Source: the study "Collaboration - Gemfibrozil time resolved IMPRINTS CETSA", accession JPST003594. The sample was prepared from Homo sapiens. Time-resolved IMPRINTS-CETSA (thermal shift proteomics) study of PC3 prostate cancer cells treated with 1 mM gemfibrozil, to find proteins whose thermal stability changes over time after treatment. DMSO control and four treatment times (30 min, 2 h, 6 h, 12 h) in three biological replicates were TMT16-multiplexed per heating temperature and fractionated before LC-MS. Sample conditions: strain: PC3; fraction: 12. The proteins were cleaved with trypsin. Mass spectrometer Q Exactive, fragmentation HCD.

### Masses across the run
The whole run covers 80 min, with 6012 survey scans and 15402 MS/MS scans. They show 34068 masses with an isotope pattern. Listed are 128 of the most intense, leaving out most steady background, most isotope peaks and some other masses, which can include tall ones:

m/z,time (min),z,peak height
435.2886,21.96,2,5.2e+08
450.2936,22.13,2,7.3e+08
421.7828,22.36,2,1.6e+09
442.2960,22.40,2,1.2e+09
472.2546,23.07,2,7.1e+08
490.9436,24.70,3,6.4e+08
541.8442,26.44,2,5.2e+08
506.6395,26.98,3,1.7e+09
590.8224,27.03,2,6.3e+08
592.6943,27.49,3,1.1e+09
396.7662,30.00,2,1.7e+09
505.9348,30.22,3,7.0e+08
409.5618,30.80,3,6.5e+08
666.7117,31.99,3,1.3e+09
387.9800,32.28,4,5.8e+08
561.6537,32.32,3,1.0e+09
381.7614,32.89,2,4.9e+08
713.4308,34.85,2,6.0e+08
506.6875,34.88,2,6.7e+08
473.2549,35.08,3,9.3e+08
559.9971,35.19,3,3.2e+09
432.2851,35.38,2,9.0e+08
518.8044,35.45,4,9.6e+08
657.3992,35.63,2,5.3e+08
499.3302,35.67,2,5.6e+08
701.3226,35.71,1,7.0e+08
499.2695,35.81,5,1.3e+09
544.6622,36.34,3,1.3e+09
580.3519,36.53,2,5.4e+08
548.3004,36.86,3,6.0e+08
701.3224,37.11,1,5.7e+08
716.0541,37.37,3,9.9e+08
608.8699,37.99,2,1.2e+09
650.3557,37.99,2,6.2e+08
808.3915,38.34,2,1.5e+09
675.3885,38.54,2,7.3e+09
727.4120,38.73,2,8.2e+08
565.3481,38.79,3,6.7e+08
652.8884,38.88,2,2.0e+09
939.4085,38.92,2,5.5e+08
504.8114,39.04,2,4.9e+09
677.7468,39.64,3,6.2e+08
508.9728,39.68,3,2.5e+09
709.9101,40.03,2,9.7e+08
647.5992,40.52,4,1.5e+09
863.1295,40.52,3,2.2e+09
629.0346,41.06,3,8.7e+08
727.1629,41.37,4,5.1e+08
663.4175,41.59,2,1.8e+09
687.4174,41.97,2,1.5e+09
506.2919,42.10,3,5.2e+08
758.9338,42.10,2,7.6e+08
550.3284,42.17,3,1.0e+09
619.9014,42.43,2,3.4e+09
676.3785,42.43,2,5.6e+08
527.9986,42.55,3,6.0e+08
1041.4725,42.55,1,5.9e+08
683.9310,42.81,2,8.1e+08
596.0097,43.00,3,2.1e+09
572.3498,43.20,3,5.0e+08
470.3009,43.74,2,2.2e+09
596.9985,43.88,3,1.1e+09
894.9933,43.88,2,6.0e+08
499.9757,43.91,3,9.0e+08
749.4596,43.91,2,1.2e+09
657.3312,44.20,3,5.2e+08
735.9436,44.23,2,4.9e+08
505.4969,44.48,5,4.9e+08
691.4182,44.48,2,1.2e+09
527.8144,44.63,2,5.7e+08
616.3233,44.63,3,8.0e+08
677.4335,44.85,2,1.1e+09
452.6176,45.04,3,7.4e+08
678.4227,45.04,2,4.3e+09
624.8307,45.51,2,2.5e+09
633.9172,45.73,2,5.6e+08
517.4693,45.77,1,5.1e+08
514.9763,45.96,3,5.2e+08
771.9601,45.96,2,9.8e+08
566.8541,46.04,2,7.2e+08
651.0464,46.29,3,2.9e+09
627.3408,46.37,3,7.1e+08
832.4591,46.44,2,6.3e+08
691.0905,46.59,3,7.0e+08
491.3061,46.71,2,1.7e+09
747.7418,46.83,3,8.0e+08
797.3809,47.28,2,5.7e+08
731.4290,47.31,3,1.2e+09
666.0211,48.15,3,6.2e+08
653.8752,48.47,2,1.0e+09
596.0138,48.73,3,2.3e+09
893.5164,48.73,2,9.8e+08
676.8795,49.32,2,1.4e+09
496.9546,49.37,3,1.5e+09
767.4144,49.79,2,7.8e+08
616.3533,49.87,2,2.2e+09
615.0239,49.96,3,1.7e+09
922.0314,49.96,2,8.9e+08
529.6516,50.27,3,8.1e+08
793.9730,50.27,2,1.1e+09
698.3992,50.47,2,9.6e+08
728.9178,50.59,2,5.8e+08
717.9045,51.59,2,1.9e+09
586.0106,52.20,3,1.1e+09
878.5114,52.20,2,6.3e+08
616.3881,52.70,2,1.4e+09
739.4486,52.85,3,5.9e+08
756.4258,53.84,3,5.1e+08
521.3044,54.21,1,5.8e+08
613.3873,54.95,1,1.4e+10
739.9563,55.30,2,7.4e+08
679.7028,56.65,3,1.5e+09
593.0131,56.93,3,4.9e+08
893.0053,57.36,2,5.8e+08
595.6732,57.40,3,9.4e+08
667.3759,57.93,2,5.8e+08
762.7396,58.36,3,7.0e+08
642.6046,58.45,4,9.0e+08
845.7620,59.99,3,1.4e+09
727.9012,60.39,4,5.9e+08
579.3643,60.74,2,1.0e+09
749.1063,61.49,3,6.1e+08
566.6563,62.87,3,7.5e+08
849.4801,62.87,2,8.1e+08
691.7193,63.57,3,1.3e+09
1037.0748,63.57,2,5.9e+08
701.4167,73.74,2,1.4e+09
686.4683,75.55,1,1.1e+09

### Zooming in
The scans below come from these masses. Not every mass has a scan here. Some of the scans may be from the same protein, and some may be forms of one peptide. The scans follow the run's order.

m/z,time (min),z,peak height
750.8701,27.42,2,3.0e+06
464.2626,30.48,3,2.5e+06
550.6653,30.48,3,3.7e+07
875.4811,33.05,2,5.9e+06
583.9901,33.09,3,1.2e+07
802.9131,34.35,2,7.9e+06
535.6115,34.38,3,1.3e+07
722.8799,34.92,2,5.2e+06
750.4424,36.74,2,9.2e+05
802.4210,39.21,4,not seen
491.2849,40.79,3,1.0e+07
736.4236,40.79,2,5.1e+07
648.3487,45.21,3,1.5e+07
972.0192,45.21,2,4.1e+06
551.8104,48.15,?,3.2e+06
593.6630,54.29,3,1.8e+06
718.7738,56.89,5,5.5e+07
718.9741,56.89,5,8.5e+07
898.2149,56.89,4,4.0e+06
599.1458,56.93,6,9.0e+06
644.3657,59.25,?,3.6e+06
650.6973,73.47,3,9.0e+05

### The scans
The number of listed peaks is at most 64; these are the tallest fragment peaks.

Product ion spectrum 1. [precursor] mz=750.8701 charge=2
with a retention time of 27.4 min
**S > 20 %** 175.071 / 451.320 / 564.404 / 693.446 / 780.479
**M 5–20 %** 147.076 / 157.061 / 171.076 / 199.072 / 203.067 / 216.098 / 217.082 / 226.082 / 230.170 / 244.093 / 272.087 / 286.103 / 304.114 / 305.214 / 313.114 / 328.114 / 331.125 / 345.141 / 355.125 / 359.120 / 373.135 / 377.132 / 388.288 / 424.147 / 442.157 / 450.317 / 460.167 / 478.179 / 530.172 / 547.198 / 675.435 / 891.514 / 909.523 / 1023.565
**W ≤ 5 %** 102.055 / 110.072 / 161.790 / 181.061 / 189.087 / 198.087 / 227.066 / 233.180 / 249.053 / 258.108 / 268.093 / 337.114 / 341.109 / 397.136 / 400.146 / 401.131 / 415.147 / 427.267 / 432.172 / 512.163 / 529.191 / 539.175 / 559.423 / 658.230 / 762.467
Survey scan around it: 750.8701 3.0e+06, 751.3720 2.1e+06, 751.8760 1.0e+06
Peptide call: SSSDTNESEIK[TMTpro] (prob. 99%)
Source protein: Ribonucleoside-diphosphate reductase subunit M2 B (RRM2B, Q7LG56)
Interpreted peaks: y1 451.320, y2 564.404, y3 693.446, y4 780.479, y5 909.523, y6 1023.565, b2 175.071, b4 377.132, b5 478.179, y3-H2O 675.435, y4-H2O 762.467, y5-H2O 891.514, b2-H2O 157.061, b3-H2O 244.093, b4-H2O 359.120, b5-H2O 460.167, a2 147.076, int DT-CO 189.087, int TN-H2O 198.087, int DT-H2O 199.072, int SD 203.067, int TN 216.098, int DT 217.082, int SDT-H2O 286.103, int SDT 304.114, int DTN-H2O 313.114, int DTN 331.125, int TNE 345.141, int TNES 432.172, Imm-E 102.055, whole tag 305.214

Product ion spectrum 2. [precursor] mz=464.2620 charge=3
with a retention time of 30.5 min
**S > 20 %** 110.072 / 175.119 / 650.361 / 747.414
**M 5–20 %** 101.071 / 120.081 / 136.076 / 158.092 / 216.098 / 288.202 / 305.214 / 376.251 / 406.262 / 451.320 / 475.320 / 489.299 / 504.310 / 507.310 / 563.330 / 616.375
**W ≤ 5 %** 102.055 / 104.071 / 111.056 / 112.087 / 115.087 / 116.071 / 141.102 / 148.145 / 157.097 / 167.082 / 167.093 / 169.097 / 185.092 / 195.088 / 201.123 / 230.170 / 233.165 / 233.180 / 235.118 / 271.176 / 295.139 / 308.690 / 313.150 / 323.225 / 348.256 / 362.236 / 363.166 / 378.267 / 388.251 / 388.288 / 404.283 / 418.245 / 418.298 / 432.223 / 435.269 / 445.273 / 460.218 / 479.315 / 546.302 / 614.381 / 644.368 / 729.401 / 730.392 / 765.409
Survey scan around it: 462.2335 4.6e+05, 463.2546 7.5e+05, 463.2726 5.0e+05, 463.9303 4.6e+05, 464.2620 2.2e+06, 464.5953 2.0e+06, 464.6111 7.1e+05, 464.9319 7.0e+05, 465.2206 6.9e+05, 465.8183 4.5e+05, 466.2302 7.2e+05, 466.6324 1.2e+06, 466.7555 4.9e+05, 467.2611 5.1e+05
Peptide call: [TMTpro]-TTHPSQFLR (prob. 99%)
Source protein: Exportin-5 (XPO5, Q9HAV4)
Interpreted peaks: y1 175.119, y2 288.202, y3 435.269, y4 563.330, y5 650.361, y6 747.414, b1 406.262, b2 507.310, b3 644.368, y1-NH3 158.092, y2-NH3 271.176, y3-NH3 418.245, y4-NH3 546.302, y6-H2O 729.401, y6-NH3 730.392, b2-H2O 489.299, a1 378.267, a2 479.315, a3 616.375, int PS-CO 157.097, int PS-H2O 167.082, int PS 185.092, int SQ 216.098, int HP 235.118, int PSQ-H2O 295.139, int PSQ 313.150, int SQF 363.166, int PSQF 460.218, Imm-Q 101.071, Imm-H 110.072, Imm-R-NH3 112.087, Imm-F 120.081, whole tag 305.214

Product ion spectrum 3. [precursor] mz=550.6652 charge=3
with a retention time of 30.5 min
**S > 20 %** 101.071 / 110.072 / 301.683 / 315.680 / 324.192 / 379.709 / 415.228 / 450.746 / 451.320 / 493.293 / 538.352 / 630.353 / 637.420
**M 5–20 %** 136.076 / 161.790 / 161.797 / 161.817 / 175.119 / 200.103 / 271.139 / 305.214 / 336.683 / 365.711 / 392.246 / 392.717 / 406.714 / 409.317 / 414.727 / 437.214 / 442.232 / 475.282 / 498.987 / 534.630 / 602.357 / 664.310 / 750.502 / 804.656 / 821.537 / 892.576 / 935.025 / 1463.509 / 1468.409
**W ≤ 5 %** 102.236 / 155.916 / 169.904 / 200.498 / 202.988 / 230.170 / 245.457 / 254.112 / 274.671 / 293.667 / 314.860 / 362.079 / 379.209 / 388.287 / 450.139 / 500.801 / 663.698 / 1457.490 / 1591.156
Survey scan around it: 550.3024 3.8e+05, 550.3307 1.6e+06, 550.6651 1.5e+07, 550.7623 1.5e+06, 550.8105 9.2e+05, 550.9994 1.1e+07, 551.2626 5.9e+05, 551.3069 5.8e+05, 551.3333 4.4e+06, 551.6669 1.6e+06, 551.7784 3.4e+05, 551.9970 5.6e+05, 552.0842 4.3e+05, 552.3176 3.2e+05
Peptide call: [TMTpro]-STHQAAIVSK[TMTpro] (prob. 99%)
Source protein: Caldesmon (CALD1, Q05682)
Interpreted peaks: y1 451.320, y2 538.352, y3 637.420, y4 750.502, y5 821.537, y6 892.576, b1 392.246, b2 493.293, b3 630.353, b3++ 315.680, b4++ 379.709, b5++ 415.228, b6++ 450.746, b2-H2O 475.282, b5-NH3++ 406.714, b6-NH3++ 442.232, a3 602.357, int QA 200.103, int QAA 271.139, Imm-Q 101.071, Imm-H 110.072, whole tag 305.214

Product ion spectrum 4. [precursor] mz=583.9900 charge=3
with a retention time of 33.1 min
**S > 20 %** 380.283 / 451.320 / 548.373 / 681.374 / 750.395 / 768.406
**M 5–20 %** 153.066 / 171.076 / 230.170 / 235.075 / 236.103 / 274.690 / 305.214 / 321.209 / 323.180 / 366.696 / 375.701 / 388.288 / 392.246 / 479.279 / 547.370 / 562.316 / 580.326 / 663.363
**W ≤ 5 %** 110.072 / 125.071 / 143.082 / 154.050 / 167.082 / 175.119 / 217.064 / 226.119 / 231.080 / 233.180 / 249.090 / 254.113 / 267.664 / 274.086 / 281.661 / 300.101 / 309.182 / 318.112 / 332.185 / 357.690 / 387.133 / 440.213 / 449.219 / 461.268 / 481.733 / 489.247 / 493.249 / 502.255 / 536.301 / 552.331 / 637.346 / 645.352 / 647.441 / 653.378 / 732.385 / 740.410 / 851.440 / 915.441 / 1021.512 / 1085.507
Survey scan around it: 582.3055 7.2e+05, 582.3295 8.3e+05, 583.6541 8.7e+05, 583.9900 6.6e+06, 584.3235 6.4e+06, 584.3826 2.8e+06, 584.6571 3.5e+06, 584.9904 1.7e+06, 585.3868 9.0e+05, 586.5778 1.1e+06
Peptide call: [TMTpro]-SSTTSM[Oxidation]TSVPK[TMTpro] (prob. 99%)
Source protein: 26S proteasome non-ATPase regulatory subunit 2 (PSMD2, Q13200)
Interpreted peaks: y1 451.320, y2 548.373, y2++ 274.690, y3 647.441, b1 392.246, b2 479.279, b3 580.326, b4 681.374, b5 768.406, b6 915.441, b2-H2O 461.268, b3-H2O 562.316, b4-H2O 663.363, b5-H2O 750.395, b6-CH4SO 851.440, b8-H2O 1085.507, a3 552.331, a4 653.378, a5 740.410, int SM[Oxidation]-H2O 217.064, int M[Oxidation]T-H2O 231.080, int SM[Oxidation] 235.075, int M[Oxidation]T 249.090, whole tag 305.214

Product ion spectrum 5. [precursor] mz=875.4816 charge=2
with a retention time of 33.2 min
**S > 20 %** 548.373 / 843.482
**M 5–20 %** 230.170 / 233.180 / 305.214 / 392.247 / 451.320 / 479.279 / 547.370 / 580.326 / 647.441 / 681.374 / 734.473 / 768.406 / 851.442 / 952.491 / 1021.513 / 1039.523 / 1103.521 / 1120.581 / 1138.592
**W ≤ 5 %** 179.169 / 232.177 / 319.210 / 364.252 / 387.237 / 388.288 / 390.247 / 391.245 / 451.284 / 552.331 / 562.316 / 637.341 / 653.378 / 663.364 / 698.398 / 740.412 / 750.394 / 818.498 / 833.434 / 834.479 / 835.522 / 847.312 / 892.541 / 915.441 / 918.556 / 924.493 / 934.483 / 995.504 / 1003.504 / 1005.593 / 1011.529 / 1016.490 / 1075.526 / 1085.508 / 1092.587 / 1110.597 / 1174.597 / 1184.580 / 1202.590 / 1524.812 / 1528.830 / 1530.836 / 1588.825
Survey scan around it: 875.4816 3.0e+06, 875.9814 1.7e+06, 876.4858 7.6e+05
Same neutral mass as scan 4, in a different charge state and at about the same time. The peaks in common include that scan's b2, b3, b4, b5, b6, y1, y2 and y3.
Peptide call: [TMTpro]-SSTTSM[Oxidation]TSVPK[TMTpro] (prob. 99%)
Source protein: 26S proteasome non-ATPase regulatory subunit 2 (PSMD2, Q13200)
Interpreted peaks: y1 451.320, y2 548.373, y3 647.441, y4 734.473, y5 835.522, b1 392.247, b2 479.279, b3 580.326, b4 681.374, b5 768.406, b6 915.441, b7 1016.490, b8 1103.521, b9 1202.590, y5-NH3 818.498, y6-CH4SO 918.556, y7-CH4SO 1005.593, b3-H2O 562.316, b4-H2O 663.364, b5-H2O 750.394, b6-CH4SO 851.442, b7-CH4SO 952.491, b8-CH4SO 1039.523, b8-H2O 1085.508, b9-CH4SO 1138.592, b9-H2O 1184.580, a1 364.252, a2 451.284, a3 552.331, a4 653.378, a5 740.412, a8 1075.526, a9 1174.597, prec-CH4SO++ 843.482, whole tag 305.214

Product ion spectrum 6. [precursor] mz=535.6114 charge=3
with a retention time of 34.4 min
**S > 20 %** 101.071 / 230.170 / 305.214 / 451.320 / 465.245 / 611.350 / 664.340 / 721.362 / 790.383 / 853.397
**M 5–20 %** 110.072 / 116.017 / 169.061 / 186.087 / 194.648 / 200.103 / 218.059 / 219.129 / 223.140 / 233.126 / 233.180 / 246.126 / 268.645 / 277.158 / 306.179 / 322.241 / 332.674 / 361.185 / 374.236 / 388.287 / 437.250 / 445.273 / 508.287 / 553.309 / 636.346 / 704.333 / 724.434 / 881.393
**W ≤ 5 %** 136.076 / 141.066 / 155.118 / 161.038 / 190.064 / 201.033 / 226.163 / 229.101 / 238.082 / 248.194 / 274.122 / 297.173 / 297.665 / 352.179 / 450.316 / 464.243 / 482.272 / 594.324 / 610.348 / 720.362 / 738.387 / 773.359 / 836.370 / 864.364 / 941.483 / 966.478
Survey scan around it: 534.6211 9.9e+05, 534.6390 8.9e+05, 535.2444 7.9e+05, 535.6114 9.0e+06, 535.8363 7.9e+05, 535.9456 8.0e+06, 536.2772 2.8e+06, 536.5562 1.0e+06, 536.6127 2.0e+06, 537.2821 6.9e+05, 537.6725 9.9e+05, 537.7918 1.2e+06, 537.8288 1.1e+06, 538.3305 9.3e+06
Peptide call: [TMTpro]-C[Carbamidomethyl]AQGC[Carbamidomethyl]IC[Carbamidomethyl]K[TMTpro] (prob. 99%)
Source protein: Metallothionein-2 (MT2A, P02795) (or a close relative)
Interpreted peaks: y1 451.320, y1++ 226.163, y2 611.350, y2++ 306.179, y3 724.434, y5 941.483, b1 465.245, b3 664.340, b4 721.362, b5 881.393, y2-NH3 594.324, y2-NH3++ 297.665, b4-NH3 704.333, b5-NH3 864.364, a1 437.250, a2 508.287, a3 636.346, a5 853.397, int QG 186.087, int GC[Carbamidomethyl]-CO 190.064, int AQ 200.103, int GC[Carbamidomethyl] 218.059, int C[Carbamidomethyl]I-CO 246.126, int C[Carbamidomethyl]I 274.122, Imm-Q 101.071, whole tag 305.214

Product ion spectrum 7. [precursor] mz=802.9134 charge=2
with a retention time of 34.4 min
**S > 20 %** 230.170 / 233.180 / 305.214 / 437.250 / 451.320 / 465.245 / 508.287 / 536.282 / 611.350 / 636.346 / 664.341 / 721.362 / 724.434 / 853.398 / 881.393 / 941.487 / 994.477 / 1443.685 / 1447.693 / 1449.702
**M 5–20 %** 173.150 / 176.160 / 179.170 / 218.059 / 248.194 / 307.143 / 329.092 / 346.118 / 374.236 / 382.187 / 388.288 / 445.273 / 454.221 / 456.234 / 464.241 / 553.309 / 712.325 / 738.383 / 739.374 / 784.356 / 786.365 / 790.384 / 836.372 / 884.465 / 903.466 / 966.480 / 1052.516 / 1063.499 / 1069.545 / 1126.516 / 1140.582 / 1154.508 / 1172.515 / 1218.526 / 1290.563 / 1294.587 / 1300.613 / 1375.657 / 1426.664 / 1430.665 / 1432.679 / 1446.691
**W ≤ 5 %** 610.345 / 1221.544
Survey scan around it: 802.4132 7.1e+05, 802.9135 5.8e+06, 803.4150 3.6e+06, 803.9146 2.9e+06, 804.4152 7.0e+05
The same neutral mass as scan 6, in a different charge state and at about the same time. The peaks in common include that scan's b1, b3, b4, b5, y1, y2, y3 and y5.
Peptide call: [TMTpro]-C[Carbamidomethyl]AQGC[Carbamidomethyl]IC[Carbamidomethyl]K[TMTpro] (prob. 99%)
Source protein: Metallothionein-2 (MT2A, P02795) (or a close relative)
Interpreted peaks: y1 451.320, y2 611.350, y3 724.434, y4 884.465, y5 941.487, y6 1069.545, y7 1140.582, b1 465.245, b2 536.282, b3 664.341, b4 721.362, b5 881.393, b6 994.477, b7 1154.508, y6-NH3 1052.516, a1 437.250, a2 508.287, a3 636.346, a5 853.398, a6 966.480, a7 1126.516, int GC[Carbamidomethyl] 218.059, int QGC[Carbamidomethyl] 346.118, whole tag 305.214

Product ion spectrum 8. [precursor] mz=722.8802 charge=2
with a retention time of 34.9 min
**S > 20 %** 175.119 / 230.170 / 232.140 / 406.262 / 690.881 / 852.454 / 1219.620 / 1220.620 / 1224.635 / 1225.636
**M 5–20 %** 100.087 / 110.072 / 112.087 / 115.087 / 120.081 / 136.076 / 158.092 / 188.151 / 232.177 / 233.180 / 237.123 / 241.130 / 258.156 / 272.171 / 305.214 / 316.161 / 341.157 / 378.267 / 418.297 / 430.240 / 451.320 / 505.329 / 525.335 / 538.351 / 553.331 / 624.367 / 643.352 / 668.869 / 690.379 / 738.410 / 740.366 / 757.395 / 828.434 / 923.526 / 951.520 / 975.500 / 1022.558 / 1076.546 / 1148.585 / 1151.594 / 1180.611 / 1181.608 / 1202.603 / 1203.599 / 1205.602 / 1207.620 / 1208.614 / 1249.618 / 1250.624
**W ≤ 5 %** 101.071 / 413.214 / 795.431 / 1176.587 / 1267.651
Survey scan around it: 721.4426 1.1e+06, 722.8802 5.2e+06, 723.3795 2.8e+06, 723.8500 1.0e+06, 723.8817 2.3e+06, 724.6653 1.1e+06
Peptide call: [TMTpro]-TFANGGVATM[Oxidation]R (prob. 99%)
Source protein: Phosphopentomutase (PGM2, Q96G03)
Interpreted peaks: y1 175.119, b1 406.262, b2 553.331, b3 624.367, b4 738.410, b5 795.431, b6 852.454, b7 951.520, b8 1022.558, y1-NH3 158.092, y2-CH4SO 258.156, y4-CH4SO 430.240, y7-CH4SO 643.352, y8-CH4SO 757.395, y9-CH4SO 828.434, y10-CH4SO 975.500, a1 378.267, a2 525.335, a7 923.526, prec-CH4SO++ 690.881, Imm-R-NH3 112.087, Imm-F 120.081, whole tag 305.214

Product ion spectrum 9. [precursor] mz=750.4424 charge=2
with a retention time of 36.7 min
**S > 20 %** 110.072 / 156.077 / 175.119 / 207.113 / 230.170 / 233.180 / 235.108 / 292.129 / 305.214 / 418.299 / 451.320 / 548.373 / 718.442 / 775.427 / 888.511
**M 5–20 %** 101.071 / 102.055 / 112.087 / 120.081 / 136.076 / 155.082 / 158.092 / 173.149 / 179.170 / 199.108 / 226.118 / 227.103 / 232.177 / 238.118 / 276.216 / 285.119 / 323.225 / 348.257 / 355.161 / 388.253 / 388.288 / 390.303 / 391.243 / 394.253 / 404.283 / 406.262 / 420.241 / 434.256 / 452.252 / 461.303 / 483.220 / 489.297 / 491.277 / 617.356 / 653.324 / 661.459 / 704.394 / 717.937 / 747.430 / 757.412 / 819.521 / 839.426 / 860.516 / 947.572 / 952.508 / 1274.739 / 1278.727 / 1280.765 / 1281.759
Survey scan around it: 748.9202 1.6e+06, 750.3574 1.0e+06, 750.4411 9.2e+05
Peptide call: [TMTpro]-M[Oxidation]TQSALPK[TMTpro] (prob. 99%)
Source protein: Obg-like ATPase 1 (OLA1, Q9NTK5)
Interpreted peaks: y1 451.320, y2 548.373, y3 661.459, y5 819.521, y6 947.572, b1 452.252, b5 839.426, b6 952.508, b2-CH4SO 489.297, b3-CH4SO 617.356, b4-CH4SO 704.394, b5-CH4SO 775.427, b6-CH4SO 888.511, prec-CH4SO++ 718.442, Imm-Q 101.071, whole tag 305.214

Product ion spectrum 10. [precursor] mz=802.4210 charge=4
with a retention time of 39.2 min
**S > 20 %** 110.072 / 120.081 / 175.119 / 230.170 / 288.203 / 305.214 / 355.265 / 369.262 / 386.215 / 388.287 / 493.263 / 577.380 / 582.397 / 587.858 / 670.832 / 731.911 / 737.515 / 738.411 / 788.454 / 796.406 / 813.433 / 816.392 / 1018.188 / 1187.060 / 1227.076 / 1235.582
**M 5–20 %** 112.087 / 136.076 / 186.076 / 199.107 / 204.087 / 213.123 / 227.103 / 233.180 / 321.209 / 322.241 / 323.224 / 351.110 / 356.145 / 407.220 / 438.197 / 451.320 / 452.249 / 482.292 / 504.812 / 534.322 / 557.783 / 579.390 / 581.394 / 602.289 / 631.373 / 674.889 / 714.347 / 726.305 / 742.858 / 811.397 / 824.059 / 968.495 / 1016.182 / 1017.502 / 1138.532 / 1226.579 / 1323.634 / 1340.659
Peptide call: [TMTpro]-K[TMTpro]PPGGESSNLFGSPEEATPSSRPNR (prob. 99%)
Source protein: Jupiter microtubule associated homolog 2 (JPT2, Q9H910)
Interpreted peaks: y1 175.119, y3 386.215, y7 813.433, y7++ 407.220, y9++ 493.263, y10++ 557.783, y12 1340.659, y12++ 670.832, y13++ 714.347, y14++ 742.858, y15++ 816.392, y22++ 1138.532, y23++ 1187.060, y24++ 1235.582, y24+++ 824.059, b1 737.515, b1++ 369.262, b6++ 587.858, b7++ 631.373, b8++ 674.889, b9++ 731.911, b10++ 788.454, y7-NH3 796.406, y9-NH3 968.495, y11-NH3 1226.579, y12-NH3 1323.634, y24-NH3++ 1227.076, int TP 199.107, int PE 227.103, int PEE 356.145, int PPGGE 438.197, Imm-R-NH3 112.087, Imm-F 120.081, whole tag 305.214

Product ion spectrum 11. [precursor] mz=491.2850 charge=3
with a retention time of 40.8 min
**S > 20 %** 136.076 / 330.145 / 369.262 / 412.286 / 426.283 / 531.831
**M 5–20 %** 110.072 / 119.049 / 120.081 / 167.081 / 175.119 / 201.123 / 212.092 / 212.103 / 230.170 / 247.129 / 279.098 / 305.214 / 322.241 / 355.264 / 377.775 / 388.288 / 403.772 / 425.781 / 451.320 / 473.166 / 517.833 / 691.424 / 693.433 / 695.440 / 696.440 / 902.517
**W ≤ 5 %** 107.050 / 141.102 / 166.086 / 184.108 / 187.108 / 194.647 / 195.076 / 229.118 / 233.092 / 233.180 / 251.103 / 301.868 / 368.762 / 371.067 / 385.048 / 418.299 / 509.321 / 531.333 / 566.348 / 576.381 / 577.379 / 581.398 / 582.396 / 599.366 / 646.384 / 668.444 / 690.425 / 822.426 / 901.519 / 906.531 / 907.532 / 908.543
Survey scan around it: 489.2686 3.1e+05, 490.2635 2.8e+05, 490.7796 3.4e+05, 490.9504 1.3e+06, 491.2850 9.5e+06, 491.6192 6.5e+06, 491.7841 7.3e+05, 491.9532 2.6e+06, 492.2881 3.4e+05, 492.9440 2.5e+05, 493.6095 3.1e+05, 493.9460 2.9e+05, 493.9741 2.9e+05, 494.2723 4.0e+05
Peptide call: [TMTpro]-K[TMTpro]NPNYDL (prob. 90%)
Source protein: 26S proteasome non-ATPase regulatory subunit 2 (PSMD2, Q13200)
Interpreted peaks: y2 247.129, b1++ 369.262, b2++ 426.283, b4++ 531.831, y2-H2O 229.118, Imm-Y 136.076, whole tag 305.214

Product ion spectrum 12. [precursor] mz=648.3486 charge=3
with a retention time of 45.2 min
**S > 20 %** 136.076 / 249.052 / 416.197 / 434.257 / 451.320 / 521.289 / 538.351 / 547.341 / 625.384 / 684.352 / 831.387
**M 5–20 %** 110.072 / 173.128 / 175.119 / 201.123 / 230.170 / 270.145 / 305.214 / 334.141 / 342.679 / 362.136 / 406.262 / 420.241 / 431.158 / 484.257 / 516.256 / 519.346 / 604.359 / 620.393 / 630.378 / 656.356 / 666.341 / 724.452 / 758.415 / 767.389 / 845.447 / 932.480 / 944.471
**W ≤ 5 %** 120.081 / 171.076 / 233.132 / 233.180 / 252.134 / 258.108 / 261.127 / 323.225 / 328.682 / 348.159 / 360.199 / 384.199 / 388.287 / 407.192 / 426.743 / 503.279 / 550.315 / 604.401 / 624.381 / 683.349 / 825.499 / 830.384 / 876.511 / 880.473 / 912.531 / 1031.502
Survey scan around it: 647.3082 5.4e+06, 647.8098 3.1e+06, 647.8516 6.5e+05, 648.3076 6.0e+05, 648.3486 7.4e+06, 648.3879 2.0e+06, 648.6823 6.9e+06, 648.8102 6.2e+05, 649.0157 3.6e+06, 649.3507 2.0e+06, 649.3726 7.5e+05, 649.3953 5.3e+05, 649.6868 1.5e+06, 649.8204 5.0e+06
Peptide call: [TMTpro]-DTYM[Oxidation]LSSTVSSK[TMTpro] (prob. 99%)
Source protein: Phosphopentomutase (PGM2, Q96G03)
Interpreted peaks: y1 451.320, y2 538.351, y3 625.384, y4 724.452, y5 825.499, y6 912.531, b1 420.241, b2 521.289, b3 684.352, b4 831.387, b5 944.471, b6 1031.502, b2-H2O 503.279, b3-H2O 666.341, b4-CH4SO 767.389, b5-CH4SO 880.473, a3 656.356, int M[Oxidation]LS 348.159, Imm-Y 136.076, whole tag 305.214

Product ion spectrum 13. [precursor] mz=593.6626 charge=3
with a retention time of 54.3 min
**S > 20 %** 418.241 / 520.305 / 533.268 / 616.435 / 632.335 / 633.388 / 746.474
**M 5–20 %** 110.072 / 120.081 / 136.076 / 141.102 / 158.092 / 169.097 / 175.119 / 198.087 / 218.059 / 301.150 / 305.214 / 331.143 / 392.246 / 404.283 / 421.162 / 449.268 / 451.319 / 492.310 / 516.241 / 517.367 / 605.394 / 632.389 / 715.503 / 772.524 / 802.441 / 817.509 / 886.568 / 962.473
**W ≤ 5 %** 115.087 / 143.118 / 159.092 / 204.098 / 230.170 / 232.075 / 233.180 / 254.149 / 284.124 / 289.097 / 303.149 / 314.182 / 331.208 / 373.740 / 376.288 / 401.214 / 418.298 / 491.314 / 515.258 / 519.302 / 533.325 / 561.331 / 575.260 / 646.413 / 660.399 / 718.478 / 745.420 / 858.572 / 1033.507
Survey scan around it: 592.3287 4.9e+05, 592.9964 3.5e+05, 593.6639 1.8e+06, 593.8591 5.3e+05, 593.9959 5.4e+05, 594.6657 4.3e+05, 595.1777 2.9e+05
Peptide call: [TMTpro]-SGALLAC[Carbamidomethyl]GIVN[Deamidated]SGVR (prob. 99%)
Source protein: 26S proteasome non-ATPase regulatory subunit 2 (PSMD2, Q13200)
Interpreted peaks: y1 175.119, y3 331.208, y4 418.241, y5 533.268, y6 632.335, y7 745.420, y8 802.441, y9 962.473, y10 1033.507, b1 392.246, b2 449.268, b3 520.305, b4 633.388, b5 746.474, b6 817.509, y1-NH3 158.092, y3-NH3 314.182, y4-NH3 401.214, y5-H2O 515.258, y5-NH3 516.241, a3 492.310, a4 605.394, a5 718.478, int C[Carbamidomethyl]G 218.059, int AC[Carbamidomethyl] 232.075, int AC[Carbamidomethyl]G 289.097, int C[Carbamidomethyl]GI 331.143, whole tag 305.214

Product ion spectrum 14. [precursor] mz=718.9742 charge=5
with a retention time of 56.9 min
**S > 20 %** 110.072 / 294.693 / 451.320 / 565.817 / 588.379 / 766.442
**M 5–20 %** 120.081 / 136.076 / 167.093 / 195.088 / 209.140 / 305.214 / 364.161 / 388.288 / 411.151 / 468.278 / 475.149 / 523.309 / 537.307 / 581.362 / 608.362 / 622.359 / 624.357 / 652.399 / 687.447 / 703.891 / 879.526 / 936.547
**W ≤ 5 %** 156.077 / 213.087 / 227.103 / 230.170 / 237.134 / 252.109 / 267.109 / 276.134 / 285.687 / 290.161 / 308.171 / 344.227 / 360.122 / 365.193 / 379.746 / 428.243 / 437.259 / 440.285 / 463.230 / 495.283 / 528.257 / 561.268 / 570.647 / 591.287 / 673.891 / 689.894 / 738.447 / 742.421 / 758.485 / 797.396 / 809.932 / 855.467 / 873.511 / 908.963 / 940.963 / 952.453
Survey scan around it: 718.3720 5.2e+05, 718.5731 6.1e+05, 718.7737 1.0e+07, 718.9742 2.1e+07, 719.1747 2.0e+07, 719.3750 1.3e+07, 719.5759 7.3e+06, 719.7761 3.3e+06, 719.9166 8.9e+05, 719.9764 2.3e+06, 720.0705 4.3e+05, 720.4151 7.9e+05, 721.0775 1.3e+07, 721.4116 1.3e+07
Peptide call: [TMTpro]-YIANLGHGLYPDM[Oxidation]DPEHVGAFVDAVHK[TMTpro] as its M+1 isotope (prob. 99%)
Source protein: Uroporphyrinogen decarboxylase (UROD, P06132)
Interpreted peaks: y1 451.320, y2 588.379, y2++ 294.693, y3 687.447, y3++ 344.227, y4 758.485, y4++ 379.746, y5 873.511, y5++ 437.259, y9++ 624.357, y10++ 673.891, y11++ 742.421, y11+++ 495.283, y13++ 855.467, y13+++ 570.647, b1 468.278, b2 581.362, b3 652.399, b4 766.442, b5 879.526, b6 936.547, b7++ 537.307, b8++ 565.817, b9++ 622.359, b10++ 703.891, b12++ 809.932, b14++ 940.963, a1 440.285, a4 738.447, int GH-CO 167.093, int GH 195.088, int HV-CO 209.140, int PD 213.087, int PE 227.103, int HV 237.134, int GHG 252.109, int EH 267.109, int GAF 276.134, int LGH 308.171, int PDM[Oxidation] 360.122, int PEH 364.161, int LGHG 365.193, int PEHV 463.230, int PDM[Oxidation]D 475.149, int PEHVGA 591.287, Imm-H 110.072, Imm-F 120.081, Imm-Y 136.076, whole tag 305.214

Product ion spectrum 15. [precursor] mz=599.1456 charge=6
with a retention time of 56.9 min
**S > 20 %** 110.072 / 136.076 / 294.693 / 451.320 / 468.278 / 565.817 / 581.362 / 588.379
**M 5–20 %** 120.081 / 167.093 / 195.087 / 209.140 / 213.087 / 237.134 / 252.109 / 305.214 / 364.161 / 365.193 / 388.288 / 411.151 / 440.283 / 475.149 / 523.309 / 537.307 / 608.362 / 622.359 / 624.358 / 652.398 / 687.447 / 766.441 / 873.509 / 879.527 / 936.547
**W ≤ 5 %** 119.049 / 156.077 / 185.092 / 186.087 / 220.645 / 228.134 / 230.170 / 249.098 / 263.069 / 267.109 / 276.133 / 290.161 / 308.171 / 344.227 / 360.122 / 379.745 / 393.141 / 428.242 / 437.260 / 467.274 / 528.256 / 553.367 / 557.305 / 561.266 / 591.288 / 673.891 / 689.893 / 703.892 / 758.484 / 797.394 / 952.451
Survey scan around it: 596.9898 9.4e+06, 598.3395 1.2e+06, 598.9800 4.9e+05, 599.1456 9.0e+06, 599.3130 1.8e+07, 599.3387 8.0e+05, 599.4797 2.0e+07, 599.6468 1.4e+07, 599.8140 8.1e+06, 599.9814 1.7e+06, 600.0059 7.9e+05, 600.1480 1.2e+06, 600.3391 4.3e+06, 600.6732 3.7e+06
Peptide call: [TMTpro]-YIANLGHGLYPDM[Oxidation]DPEHVGAFVDAVHK[TMTpro] (prob. 99%)
Source protein: Uroporphyrinogen decarboxylase (UROD, P06132)
Interpreted peaks: y1 451.320, y2 588.379, y2++ 294.693, y3 687.447, y3++ 344.227, y4 758.484, y4++ 379.745, y5 873.509, y5++ 437.260, y9++ 624.358, y10++ 673.891, b1 468.278, b2 581.362, b3 652.398, b4 766.441, b5 879.527, b6 936.547, b7++ 537.307, b8++ 565.817, b9++ 622.359, b10++ 703.892, b8-NH3++ 557.305, a1 440.283, a2 553.367, int GH-CO 167.093, int PD-CO 185.092, int AN 186.087, int GH 195.087, int HV-CO 209.140, int PD 213.087, int NL 228.134, int HV 237.134, int EH-H2O 249.098, int GHG 252.109, int DM[Oxidation] 263.069, int EH 267.109, int GAF 276.133, int LGH 308.171, int PDM[Oxidation] 360.122, int PEH 364.161, int LGHG 365.193, int PDM[Oxidation]D 475.149, int PEHVGA 591.288, Imm-H 110.072, Imm-F 120.081, Imm-Y 136.076, whole tag 305.214

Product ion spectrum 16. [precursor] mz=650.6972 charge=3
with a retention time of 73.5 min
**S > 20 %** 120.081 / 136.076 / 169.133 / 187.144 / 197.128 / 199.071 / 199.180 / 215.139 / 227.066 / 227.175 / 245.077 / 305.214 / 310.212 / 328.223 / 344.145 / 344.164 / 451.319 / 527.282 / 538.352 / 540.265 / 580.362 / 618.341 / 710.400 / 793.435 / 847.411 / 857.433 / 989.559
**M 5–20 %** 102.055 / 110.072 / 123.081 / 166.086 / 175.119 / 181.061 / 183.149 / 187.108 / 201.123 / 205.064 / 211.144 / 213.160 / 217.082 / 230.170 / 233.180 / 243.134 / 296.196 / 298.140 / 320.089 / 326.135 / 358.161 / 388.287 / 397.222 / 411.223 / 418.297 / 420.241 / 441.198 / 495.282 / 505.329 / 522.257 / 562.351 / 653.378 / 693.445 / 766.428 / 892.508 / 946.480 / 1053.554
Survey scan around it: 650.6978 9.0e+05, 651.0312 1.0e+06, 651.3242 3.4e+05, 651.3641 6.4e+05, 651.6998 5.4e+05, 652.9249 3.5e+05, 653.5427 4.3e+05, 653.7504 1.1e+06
Peptide call: EDVLTLLLPVM[Oxidation]GDSK[TMTpro] (prob. 99%)
Source protein: 26S proteasome non-ATPase regulatory subunit 2 (PSMD2, Q13200)
Interpreted peaks: y1 451.319, y2 538.352, y3 653.378, y4 710.400, y5 857.433, y7 1053.554, y7++ 527.282, b2 245.077, b3 344.145, y5-CH4SO 793.435, y6-CH4SO 892.508, y7-CH4SO 989.559, y7-CH4SO++ 495.282, b2-H2O 227.066, b3-H2O 326.135, b5-H2O 540.265, b7-H2O 766.428, a1 102.055, a2 217.082, int LPV 310.212, int M[Oxidation]GD 320.089, int LTL 328.223, int PVM[Oxidation] 344.164, whole tag 305.214

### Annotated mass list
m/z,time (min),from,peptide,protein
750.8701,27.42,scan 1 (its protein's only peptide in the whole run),SSSDTNESEIK[TMTpro],RRM2B (rests on one peptide)
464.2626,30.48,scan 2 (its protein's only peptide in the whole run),[TMTpro]-TTHPSQFLR,XPO5 (rests on one peptide)
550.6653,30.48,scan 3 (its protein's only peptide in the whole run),[TMTpro]-STHQAAIVSK[TMTpro],CALD1 (rests on one peptide)
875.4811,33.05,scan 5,[TMTpro]-SSTTSM[Oxidation]TSVPK[TMTpro],PSMD2
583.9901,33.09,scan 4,[TMTpro]-SSTTSM[Oxidation]TSVPK[TMTpro],PSMD2
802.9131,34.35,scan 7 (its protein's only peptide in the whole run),[TMTpro]-C[Carbamidomethyl]AQGC[Carbamidomethyl]IC[Carbamidomethyl]K[TMTpro],MT2A (or a close relative) (rests on one peptide)
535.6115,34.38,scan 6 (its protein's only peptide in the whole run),[TMTpro]-C[Carbamidomethyl]AQGC[Carbamidomethyl]IC[Carbamidomethyl]K[TMTpro],MT2A (or a close relative) (rests on one peptide)
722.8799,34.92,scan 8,[TMTpro]-TFANGGVATM[Oxidation]R,PGM2
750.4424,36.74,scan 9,[TMTpro]-M[Oxidation]TQSALPK[TMTpro],OLA1
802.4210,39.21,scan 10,[TMTpro]-K[TMTpro]PPGGESSNLFGSPEEATPSSRPNR,JPT2
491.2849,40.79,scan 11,[TMTpro]-K[TMTpro]NPNYDL,PSMD2
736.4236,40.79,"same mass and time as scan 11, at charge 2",[TMTpro]-K[TMTpro]NPNYDL,PSMD2
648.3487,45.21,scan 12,[TMTpro]-DTYM[Oxidation]LSSTVSSK[TMTpro],PGM2
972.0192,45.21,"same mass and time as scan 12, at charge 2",[TMTpro]-DTYM[Oxidation]LSSTVSSK[TMTpro],PGM2
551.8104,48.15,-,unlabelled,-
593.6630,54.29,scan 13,[TMTpro]-SGALLAC[Carbamidomethyl]GIVN[Deamidated]SGVR,PSMD2
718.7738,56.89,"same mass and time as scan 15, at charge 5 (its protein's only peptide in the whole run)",[TMTpro]-YIANLGHGLYPDM[Oxidation]DPEHVGAFVDAVHK[TMTpro],UROD (rests on one peptide)
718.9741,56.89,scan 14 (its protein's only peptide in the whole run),[TMTpro]-YIANLGHGLYPDM[Oxidation]DPEHVGAFVDAVHK[TMTpro] as its M+1 isotope,UROD (rests on one peptide)
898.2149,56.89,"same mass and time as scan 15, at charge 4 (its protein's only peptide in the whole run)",[TMTpro]-YIANLGHGLYPDM[Oxidation]DPEHVGAFVDAVHK[TMTpro],UROD (rests on one peptide)
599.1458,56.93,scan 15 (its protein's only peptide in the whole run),[TMTpro]-YIANLGHGLYPDM[Oxidation]DPEHVGAFVDAVHK[TMTpro],UROD (rests on one peptide)
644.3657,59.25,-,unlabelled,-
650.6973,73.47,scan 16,EDVLTLLLPVM[Oxidation]GDSK[TMTpro],PSMD2

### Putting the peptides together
- Scans 4, 5, 11, 13 and 16: 4 peptides of 26S proteasome non-ATPase regulatory subunit 2 (PSMD2, Q13200). These scans cover residues 84-94, 442-456, 495-509 and 902-908 of its 908 residues.
- Scans 8 and 12: 2 peptides of Phosphopentomutase (PGM2, Q96G03). These scans cover residues 371-382 and 548-558 of its 612 residues.